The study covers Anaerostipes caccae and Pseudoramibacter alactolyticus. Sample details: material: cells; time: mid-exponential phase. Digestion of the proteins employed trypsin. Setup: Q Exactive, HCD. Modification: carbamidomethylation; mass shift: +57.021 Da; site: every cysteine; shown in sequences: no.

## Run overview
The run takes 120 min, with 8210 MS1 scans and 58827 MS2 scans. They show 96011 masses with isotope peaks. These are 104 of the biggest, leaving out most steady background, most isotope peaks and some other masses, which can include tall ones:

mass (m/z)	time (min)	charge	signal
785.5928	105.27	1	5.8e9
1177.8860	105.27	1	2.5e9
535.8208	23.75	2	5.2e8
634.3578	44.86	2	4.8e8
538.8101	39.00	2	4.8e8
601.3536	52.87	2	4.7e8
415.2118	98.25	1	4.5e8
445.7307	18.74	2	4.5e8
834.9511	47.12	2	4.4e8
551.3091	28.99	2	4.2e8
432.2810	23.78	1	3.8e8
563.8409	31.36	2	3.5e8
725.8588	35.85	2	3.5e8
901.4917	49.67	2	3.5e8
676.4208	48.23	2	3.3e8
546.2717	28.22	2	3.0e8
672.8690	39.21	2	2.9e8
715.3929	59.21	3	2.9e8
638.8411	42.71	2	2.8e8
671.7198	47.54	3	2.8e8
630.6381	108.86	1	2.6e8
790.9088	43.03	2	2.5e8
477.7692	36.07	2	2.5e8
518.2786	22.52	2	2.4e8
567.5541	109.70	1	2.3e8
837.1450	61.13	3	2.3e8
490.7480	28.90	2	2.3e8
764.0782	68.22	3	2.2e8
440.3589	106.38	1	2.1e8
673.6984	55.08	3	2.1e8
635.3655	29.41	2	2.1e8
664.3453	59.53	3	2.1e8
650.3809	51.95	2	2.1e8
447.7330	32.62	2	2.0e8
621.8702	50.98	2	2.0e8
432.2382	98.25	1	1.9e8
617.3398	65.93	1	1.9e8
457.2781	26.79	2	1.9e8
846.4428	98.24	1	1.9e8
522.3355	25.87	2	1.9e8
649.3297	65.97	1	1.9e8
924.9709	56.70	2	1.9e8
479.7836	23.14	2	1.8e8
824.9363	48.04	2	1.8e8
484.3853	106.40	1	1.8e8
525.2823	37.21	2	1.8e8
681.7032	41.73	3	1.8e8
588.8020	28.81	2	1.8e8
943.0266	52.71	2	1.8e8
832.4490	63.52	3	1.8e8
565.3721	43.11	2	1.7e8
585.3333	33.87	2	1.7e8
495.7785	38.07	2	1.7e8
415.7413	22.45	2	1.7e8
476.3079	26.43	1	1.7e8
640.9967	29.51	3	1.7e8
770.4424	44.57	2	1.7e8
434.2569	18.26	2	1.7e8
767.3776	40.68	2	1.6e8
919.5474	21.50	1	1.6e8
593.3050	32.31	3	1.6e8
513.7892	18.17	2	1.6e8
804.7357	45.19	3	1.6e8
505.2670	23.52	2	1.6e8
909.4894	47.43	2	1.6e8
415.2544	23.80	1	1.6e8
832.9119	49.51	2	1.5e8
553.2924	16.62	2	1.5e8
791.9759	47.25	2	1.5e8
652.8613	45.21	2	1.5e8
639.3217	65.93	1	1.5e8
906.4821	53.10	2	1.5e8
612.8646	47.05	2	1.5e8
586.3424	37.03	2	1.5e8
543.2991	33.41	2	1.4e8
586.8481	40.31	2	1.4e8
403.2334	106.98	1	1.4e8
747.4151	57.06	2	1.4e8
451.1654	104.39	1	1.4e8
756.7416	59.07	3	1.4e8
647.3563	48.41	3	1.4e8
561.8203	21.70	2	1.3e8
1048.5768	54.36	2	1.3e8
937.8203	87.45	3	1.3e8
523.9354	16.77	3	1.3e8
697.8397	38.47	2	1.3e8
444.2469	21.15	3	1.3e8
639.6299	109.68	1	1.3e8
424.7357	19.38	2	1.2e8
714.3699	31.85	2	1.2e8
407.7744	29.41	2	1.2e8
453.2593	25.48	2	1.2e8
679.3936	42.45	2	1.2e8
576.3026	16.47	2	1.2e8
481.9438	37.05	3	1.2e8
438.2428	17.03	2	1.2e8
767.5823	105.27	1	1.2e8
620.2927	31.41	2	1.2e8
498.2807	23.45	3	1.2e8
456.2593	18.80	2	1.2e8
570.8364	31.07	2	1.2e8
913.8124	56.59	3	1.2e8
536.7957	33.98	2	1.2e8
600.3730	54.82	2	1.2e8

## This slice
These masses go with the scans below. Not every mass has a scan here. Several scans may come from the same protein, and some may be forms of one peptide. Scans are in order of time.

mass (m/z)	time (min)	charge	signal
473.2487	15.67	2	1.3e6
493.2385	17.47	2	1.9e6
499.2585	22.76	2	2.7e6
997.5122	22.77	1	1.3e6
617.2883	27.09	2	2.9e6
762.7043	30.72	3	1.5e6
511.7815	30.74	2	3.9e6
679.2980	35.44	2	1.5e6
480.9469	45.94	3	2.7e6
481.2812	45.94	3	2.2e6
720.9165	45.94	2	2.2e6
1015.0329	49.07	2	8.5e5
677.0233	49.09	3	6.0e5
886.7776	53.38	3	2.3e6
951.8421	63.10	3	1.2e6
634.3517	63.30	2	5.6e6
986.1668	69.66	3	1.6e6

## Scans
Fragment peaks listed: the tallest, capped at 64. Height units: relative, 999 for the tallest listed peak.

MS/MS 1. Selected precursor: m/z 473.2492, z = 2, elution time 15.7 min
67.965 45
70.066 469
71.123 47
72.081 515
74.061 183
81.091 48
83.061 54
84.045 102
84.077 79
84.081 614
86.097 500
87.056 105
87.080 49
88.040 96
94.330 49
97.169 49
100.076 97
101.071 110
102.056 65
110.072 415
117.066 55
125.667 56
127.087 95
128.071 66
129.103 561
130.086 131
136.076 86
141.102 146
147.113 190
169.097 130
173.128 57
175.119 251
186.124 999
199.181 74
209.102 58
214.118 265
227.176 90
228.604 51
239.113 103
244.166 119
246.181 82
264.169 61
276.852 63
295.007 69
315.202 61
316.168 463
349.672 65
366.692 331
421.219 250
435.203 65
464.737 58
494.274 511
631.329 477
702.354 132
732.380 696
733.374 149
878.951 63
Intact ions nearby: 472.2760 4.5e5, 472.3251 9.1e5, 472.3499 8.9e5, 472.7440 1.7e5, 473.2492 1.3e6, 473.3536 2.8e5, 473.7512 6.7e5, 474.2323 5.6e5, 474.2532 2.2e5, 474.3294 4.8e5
Peptide matches:
  NVTHATFR	favoured, 65%
Peaks accounted for: 72.081 V immonium, 74.061 T immonium, 87.056 a1, 110.072 H immonium, 175.119 y1, 186.124 a2, 209.102 int. HA, 214.118 b2, 239.113 int. TH, 316.168 y5++, 366.692 y6++, 464.737 precursor-NH3++, 494.274 y4, 631.329 y5, 732.380 y6

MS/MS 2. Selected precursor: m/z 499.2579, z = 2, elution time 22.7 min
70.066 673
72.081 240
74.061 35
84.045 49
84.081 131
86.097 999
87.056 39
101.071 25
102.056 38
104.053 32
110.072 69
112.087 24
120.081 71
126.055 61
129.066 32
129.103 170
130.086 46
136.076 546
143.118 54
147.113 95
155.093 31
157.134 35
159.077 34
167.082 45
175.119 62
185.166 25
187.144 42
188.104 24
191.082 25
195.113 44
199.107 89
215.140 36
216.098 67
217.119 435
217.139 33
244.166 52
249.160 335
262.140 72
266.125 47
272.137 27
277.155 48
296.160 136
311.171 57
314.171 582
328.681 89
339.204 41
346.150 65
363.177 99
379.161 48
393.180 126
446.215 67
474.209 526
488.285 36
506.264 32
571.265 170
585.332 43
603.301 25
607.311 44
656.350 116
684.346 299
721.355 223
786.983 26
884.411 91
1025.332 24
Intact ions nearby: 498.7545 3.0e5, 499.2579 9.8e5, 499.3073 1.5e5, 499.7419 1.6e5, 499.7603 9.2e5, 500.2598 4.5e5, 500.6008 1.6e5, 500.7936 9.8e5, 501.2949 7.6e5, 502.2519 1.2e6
Peptide matches:
  LYNTIMDK	secure, 99%
Peaks accounted for: 74.061 T immonium, 84.081 K-NH3 immonium, 86.097 L/I immonium, 87.056 N immonium, 104.053 M immonium, 129.103 y1-H2O, 130.086 y1-NH3, 136.076 Y immonium, 147.113 y1, 249.160 a2, 262.140 y2, 277.155 b2, 379.161 int. YNT, 393.180 y3, 506.264 y4, 607.311 y5, 721.355 y6, 884.411 y7

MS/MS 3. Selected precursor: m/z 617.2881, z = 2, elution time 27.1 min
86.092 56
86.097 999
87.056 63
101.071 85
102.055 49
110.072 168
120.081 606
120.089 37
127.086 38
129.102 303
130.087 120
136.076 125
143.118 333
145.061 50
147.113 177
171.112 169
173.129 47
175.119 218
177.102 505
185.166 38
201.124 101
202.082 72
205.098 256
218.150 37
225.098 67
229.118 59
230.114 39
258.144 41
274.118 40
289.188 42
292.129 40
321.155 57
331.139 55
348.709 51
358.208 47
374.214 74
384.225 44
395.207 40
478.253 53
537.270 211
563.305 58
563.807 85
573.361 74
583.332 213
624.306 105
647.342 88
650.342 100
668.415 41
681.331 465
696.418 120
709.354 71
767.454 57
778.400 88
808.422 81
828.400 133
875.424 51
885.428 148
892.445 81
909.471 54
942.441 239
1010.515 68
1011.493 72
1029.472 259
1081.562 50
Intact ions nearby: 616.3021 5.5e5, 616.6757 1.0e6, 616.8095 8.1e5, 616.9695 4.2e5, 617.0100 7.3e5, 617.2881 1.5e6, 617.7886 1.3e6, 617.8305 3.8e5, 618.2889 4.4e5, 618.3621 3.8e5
Peptide matches:
  GFSGGFGSYAQR	secure, 99%
Peaks accounted for: 101.071 Q immonium, 120.081 F immonium, 136.076 Y immonium, 145.061 int. SG, 175.119 y1, 177.102 a2, 202.082 int. SGG, 205.098 b2, 274.118 b3-H2O, 292.129 b3, 331.139 b4-H2O, 374.214 y3, 624.306 y5, 681.331 y6, 828.400 y7, 885.428 y8, 942.441 y9, 1029.472 y10

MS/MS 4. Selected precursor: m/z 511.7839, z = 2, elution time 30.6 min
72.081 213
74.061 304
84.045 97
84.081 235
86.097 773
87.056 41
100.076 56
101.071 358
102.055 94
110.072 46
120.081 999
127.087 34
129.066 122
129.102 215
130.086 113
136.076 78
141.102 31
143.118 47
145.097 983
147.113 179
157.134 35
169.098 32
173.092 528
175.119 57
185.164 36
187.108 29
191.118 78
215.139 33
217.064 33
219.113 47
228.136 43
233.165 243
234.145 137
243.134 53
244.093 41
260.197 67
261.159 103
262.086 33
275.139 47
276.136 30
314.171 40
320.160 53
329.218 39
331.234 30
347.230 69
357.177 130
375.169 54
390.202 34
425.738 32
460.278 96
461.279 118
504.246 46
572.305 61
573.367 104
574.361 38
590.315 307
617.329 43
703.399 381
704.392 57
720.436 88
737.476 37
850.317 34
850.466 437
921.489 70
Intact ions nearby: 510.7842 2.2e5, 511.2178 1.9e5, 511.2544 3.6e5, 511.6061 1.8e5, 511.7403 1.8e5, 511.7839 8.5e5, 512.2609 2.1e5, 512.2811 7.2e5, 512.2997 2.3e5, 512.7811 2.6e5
Peptide matches:
  TAFLENLSK	probable, 90%
Peaks accounted for: 74.061 a1, 84.045 E-H2O immonium, 84.081 K-NH3 immonium, 86.097 L/I immonium, 87.056 N immonium, 102.055 E immonium, 120.081 F immonium, 129.102 y1-H2O, 130.086 y1-NH3, 145.097 a2, 147.113 y1, 173.092 b2, 191.118 int. AF-CO, 215.139 int. LE-CO, 219.113 int. AF, 228.136 int. NL, 233.165 int. FL-CO, 234.145 y2, 243.134 int. LE, 244.093 int. EN, 261.159 int. FL, 320.160 b3, 329.218 y3-H2O, 347.230 y3, 357.177 int. LEN, 390.202 int. FLE, 425.738 y7++, 504.246 int. FLEN, 572.305 y5-H2O, 590.315 y5, 703.399 y6, 850.466 y7

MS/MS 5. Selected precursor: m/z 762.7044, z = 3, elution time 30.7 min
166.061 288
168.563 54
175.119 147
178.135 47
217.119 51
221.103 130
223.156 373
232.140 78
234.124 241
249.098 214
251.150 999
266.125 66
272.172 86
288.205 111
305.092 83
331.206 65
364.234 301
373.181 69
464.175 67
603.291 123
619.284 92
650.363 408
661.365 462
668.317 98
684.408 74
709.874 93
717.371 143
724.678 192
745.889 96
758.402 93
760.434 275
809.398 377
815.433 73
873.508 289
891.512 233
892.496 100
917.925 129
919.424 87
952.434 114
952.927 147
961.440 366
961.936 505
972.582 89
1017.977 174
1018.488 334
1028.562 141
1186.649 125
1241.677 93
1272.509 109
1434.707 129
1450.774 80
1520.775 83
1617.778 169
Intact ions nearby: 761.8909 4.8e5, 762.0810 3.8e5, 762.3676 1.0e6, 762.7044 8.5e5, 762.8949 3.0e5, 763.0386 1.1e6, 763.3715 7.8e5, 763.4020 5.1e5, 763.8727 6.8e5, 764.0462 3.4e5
Peptide matches:
  IHISGCPSSCGTHQIGTLGFR at M+1	probable, 90%
Peaks accounted for: 175.119 y1, 223.156 a2, 251.150 b2, 266.125 int. HQ, 305.092 int. SGC, 364.234 b3, 650.363 y6, 668.317 b6, 724.678 y20+++, 809.398 y15++, 873.508 y8-H2O, 891.512 y8, 917.925 y17++, 952.434 y18-H2O++, 952.927 y18-NH3++, 961.440 y18++, 961.936 y18++ 13C, 1017.977 y19++, 1018.488 y19++ 13C, 1028.562 y9, 1186.649 y11, 1617.778 y15

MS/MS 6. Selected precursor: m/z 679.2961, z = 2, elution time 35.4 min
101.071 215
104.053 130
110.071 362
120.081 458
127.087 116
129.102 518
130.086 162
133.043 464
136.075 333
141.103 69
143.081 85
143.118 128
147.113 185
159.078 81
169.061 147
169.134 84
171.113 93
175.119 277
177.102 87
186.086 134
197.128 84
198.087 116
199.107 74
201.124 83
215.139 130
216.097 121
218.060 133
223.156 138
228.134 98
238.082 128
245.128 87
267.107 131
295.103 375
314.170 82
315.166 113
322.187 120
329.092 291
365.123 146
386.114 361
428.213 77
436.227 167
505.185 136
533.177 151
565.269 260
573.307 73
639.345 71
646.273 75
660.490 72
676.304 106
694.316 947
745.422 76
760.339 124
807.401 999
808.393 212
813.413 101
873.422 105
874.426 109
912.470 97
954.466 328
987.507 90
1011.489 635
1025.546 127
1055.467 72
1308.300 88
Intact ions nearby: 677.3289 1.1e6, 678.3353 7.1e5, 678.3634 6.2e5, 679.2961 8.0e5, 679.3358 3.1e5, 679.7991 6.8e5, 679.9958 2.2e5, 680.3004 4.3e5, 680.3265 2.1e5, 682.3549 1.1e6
Peptide matches:
  EGCGFLEENFR	secure, 99%
Peaks accounted for: 120.081 F immonium, 133.043 C(cam) immonium, 159.078 a2, 169.061 b2-H2O, 175.119 y1, 218.060 int. GC, 322.187 y2, 329.092 b3-H2O, 386.114 b4-H2O, 436.227 y3, 533.177 b5-H2O, 565.269 y4, 646.273 b6-H2O, 676.304 y5-H2O, 694.316 y5, 807.401 y6, 954.466 y7, 1011.489 y8

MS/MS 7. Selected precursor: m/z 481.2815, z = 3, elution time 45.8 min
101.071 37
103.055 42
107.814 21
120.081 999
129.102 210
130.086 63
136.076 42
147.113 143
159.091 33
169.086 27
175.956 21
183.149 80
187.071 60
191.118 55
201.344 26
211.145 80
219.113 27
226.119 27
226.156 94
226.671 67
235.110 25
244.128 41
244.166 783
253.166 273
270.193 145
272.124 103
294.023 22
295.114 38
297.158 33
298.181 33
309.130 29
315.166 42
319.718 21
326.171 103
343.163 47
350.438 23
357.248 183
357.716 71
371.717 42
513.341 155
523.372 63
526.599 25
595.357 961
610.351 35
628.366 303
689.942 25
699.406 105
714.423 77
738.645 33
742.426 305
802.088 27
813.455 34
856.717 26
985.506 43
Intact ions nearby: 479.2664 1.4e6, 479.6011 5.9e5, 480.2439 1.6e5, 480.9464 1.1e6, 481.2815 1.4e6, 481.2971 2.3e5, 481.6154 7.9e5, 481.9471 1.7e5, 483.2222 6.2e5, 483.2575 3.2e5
Peptide matches:
  IRPLDFADGVLPK at M+1	secure, 99%
Peaks accounted for: 120.081 F immonium, 129.102 y1-H2O, 130.086 y1-NH3, 147.113 y1, 183.149 int. PL-CO, 187.071 int. AD, 191.118 int. FA-CO, 211.145 int. PL, 219.113 int. FA, 226.156 y2-H2O, 244.166 y2, 253.166 b2-NH3, 270.193 b2, 272.124 int. DGV, 298.181 b5++, 326.171 int. PLD, 343.163 int. ADGV, 357.248 y3, 371.717 b6++, 513.341 y5, 595.357 b5, 610.351 y6-H2O, 628.366 y6, 699.406 y7, 742.426 b6, 813.455 b7, 985.506 b9

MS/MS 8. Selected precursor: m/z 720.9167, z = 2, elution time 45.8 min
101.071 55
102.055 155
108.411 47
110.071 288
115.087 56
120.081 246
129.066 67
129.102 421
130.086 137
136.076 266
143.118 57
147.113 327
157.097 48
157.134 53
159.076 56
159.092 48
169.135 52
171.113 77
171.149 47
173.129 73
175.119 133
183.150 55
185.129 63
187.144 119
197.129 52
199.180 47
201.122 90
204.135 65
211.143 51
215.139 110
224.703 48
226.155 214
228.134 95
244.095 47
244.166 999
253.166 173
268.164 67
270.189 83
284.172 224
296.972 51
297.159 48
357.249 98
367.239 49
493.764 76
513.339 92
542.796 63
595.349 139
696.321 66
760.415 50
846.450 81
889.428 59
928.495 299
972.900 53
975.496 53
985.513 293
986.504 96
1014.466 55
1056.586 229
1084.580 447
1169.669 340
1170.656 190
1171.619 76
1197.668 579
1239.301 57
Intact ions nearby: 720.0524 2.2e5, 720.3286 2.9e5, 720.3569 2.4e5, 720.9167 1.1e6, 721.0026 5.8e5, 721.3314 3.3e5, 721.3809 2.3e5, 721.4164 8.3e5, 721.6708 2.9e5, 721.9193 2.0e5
Peptide matches:
  IRPLDFADGVLPK	secure, 99%
Peaks accounted for: 120.081 F immonium, 129.102 y1-H2O, 130.086 y1-NH3, 147.113 y1, 157.097 int. GV, 183.150 int. PL-CO, 211.143 int. PL, 226.155 y2-H2O, 244.166 y2, 253.166 b2-NH3, 270.189 b2, 357.249 y3, 367.239 b3, 513.339 y5, 542.796 b10++, 595.349 b5, 928.495 b8, 985.513 b9, 1056.586 y10-H2O, 1084.580 b10, 1169.669 a11, 1171.619 y11, 1197.668 b11

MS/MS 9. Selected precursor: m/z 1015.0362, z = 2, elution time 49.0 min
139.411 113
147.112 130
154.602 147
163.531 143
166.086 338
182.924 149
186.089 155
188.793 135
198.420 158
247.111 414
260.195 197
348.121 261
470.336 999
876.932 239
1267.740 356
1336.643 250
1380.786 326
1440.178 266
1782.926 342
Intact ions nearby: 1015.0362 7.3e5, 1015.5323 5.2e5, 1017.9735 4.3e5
Peptide matches:
  VM[Oxidation]AEDSLDLNVQEVPIIK	probable, 90%
Peaks accounted for: 147.112 y1, 247.111 b2, 260.195 y2, 348.121 int. M[Oxidation]AE, 470.336 y4, 1267.740 y11, 1380.786 y12, 1782.926 y16

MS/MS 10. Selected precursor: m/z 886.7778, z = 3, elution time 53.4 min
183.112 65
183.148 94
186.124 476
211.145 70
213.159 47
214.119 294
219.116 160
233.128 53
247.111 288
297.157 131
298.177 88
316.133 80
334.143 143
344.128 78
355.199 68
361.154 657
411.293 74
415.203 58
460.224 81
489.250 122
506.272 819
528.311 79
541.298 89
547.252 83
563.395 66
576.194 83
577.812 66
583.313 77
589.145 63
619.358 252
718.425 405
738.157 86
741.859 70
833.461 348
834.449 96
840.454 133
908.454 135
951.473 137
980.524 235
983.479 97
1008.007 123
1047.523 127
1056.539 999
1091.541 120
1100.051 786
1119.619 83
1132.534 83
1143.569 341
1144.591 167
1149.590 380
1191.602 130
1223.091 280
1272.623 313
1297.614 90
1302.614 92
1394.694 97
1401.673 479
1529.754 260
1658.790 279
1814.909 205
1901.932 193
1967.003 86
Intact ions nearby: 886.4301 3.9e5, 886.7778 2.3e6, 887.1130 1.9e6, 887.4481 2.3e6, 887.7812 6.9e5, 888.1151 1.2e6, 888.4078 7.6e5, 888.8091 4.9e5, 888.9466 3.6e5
Peptide matches:
  NVM[Oxidation]VSPLSGVEKEEYFDVLPYAR	secure, 99%
Peaks accounted for: 183.148 int. PL-CO, 186.124 a2, 211.145 int. PL, 213.159 int. VL, 214.119 b2, 219.116 int. VM[Oxidation]-CO, 247.111 int. VM[Oxidation], 297.157 b3-CH4SO, 298.177 int. SPL, 316.133 int. M[Oxidation]VS-H2O, 334.143 int. M[Oxidation]VS, 344.128 b3-NH3, 355.199 int. PLSG, 361.154 b3, 460.224 b4, 489.250 y4-NH3, 506.272 y4, 547.252 b5, 583.313 int. PLSGVE, 619.358 y5, 718.425 y6, 833.461 y7, 951.473 y16++, 980.524 y8, 983.479 b10-NH3, 1008.007 y17++, 1047.523 y18-H2O++, 1056.539 y18++, 1091.541 y19-NH3++, 1100.051 y19++, 1143.569 y9, 1149.590 y20++, 1223.091 y21++, 1272.623 y10, 1401.673 y11, 1529.754 y12, 1658.790 y13, 1814.909 y15, 1901.932 y16

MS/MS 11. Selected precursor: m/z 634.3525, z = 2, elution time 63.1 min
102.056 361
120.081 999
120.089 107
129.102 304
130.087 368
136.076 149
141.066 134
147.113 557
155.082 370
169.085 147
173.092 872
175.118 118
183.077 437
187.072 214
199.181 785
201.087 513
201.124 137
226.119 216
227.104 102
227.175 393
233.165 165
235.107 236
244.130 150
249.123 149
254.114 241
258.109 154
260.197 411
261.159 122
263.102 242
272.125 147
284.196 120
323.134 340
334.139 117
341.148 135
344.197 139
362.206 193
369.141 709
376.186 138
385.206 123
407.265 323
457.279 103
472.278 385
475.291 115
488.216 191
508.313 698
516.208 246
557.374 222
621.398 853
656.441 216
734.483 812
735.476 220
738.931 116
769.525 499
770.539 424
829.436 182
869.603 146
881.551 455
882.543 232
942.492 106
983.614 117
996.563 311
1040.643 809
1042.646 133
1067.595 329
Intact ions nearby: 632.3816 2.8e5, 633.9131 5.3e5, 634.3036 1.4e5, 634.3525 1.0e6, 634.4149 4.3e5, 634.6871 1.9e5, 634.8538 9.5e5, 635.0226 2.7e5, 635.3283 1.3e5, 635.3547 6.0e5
Peptide matches:
  EAADFLLTFIK	secure, 99%
Peaks accounted for: 102.056 a1, 120.081 F immonium, 129.102 y1-H2O, 130.087 y1-NH3, 147.113 y1, 173.092 a2, 183.077 b2-H2O, 187.072 int. AD, 199.181 int. LL-CO, 201.087 b2, 227.175 int. LL, 233.165 int. FL-CO, 235.107 int. DF-CO, 244.130 a3, 249.123 int. TF, 254.114 b3-H2O, 258.109 int. AAD, 260.197 y2, 261.159 int. FL, 263.102 int. DF, 272.125 b3, 334.139 int. ADF, 344.197 int. LTF-H2O, 362.206 int. LTF, 369.141 b4-H2O, 376.186 int. DFL, 407.265 y3, 475.291 int. FLLT, 508.313 y4, 516.208 b5-H2O, 621.398 y5, 734.483 y6, 881.551 y7

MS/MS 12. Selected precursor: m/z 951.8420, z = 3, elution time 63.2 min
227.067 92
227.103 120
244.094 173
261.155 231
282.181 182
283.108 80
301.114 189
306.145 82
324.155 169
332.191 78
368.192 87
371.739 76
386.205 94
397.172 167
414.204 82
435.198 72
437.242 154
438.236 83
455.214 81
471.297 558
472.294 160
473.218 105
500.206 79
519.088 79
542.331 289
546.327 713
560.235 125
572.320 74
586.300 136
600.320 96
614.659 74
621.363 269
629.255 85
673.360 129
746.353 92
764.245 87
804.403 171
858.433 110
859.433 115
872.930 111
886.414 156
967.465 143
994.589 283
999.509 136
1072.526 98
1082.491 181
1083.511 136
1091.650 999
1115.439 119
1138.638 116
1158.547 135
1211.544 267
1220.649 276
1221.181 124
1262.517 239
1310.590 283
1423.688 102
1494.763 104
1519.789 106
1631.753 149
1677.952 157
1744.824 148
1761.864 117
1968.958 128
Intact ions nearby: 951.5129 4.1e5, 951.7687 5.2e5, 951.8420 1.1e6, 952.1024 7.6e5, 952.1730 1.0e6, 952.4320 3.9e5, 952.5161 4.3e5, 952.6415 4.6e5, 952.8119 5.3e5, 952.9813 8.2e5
Peptide matches:
  QDGLYSVLYHPFGGNIPPELIAPINK at M+1	probable, 90%
Peaks accounted for: 227.067 b2-NH3, 227.103 int. PE, 244.094 b2, 261.155 y2, 282.181 int. IAP, 283.108 b3-H2O, 301.114 b3, 306.145 int. PPE-H2O, 324.155 int. PPE, 386.205 a4, 397.172 b4-NH3, 414.204 b4, 437.242 int. IPPE, 471.297 y4, 473.218 int. PFGGN, 542.331 y5, 546.327 y10++, 560.235 b5-NH3, 586.300 int. PFGGNI, 621.363 int. PPELIA, 858.433 b8-H2O, 859.433 b8-NH3, 872.930 b16-NH3++, 994.589 y9, 1091.650 y10, 1138.638 y21++, 1158.547 b10-H2O, 1631.753 b15-NH3, 1744.824 b16-NH3, 1761.864 b16

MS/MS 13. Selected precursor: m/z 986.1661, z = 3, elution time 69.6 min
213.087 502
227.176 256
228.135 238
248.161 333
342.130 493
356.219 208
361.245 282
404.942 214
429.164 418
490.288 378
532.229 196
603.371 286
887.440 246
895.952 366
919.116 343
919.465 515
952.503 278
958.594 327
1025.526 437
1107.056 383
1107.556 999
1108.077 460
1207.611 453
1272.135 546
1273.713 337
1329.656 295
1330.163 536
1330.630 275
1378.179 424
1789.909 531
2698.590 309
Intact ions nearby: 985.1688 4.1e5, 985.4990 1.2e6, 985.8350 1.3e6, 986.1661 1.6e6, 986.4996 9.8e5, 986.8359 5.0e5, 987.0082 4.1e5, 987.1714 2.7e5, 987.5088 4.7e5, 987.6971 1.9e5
Peptide matches:
  ISPDESLYFINCN[Deamidated]KDEALELLELTK at M+1	uncertain, 50%
  ISPDESLYFIN[Deamidated]CNKDEALELLELTK at M+1	uncertain, 40%
Peaks accounted for under the best match: 213.087 int. PD, 227.176 int. LL, 228.135 int. IN, 248.161 y2, 342.130 int. PDE, 356.219 int. LEL, 361.245 y3, 429.164 int. SPDE, 490.288 y4, 603.371 y5, 887.440 y15-NH3++, 895.952 y15++, 919.116 y23+++, 952.503 y16++, 958.594 y8, 1107.556 y18++, 1207.611 y20++, 1272.135 y21++, 1273.713 y11, 1329.656 y22++, 1330.163 y22++ 13C, 1378.179 y23++

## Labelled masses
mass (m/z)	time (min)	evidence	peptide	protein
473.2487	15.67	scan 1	NVTHATFR (uncertain)	Nitrite/sulfite reductase ferredoxin domain protein (B0MDU3), if the peptide is right
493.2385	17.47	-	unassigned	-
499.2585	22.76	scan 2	LYNTIMDK	Nitrite/sulfite reductase ferredoxin domain protein (B0MDU3)
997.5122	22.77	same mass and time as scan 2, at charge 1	LYNTIMDK	Nitrite/sulfite reductase ferredoxin domain protein (B0MDU3)
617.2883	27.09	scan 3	GFSGGFGSYAQR	Nitrite/sulfite reductase ferredoxin domain protein (B0MDU3)
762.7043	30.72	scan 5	IHISGCPSSCGTHQIGTLGFR at M+1	Nitrite/sulfite reductase ferredoxin domain protein (B0MDU3)
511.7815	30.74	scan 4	TAFLENLSK	Nitrite/sulfite reductase ferredoxin domain protein (B0MDU3)
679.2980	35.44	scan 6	EGCGFLEENFR	Nitrite/sulfite reductase ferredoxin domain protein (B0MDU3)
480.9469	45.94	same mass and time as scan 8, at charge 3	IRPLDFADGVLPK	Nitrite/sulfite reductase ferredoxin domain protein (B0MDU3)
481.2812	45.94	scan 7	IRPLDFADGVLPK at M+1	Nitrite/sulfite reductase ferredoxin domain protein (B0MDU3)
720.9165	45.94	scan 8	IRPLDFADGVLPK	Nitrite/sulfite reductase ferredoxin domain protein (B0MDU3)
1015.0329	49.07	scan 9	VM[Oxidation]AEDSLDLNVQEVPIIK	Nitrite/sulfite reductase ferredoxin domain protein (B0MDU3)
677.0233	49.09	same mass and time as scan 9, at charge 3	VM[Oxidation]AEDSLDLNVQEVPIIK	Nitrite/sulfite reductase ferredoxin domain protein (B0MDU3)
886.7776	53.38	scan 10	NVM[Oxidation]VSPLSGVEKEEYFDVLPYAR	Nitrite/sulfite reductase ferredoxin domain protein (B0MDU3)
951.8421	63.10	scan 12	QDGLYSVLYHPFGGNIPPELIAPINK at M+1	Nitrite/sulfite reductase ferredoxin domain protein (B0MDU3)
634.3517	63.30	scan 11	EAADFLLTFIK	Nitrite/sulfite reductase ferredoxin domain protein (B0MDU3)
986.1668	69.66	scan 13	ISPDESLYFINCN[Deamidated]KDEALELLELTK at M+1 (uncertain)	Nitrite/sulfite reductase ferredoxin domain protein (B0MDU3)

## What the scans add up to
- Scans 2, 3, 4, 5, 6, 7, 8, 9, 10, 11, 12 and 13: 11 peptides of Nitrite/sulfite reductase ferredoxin domain protein (ANACAC_01736, B0MDU3, Anaerostipes caccae). These scans cover residues 41-52, 130-163, 266-303, 309-334, 346-370 and 399-440 of its 519 residues. Scan 1 may belong here too.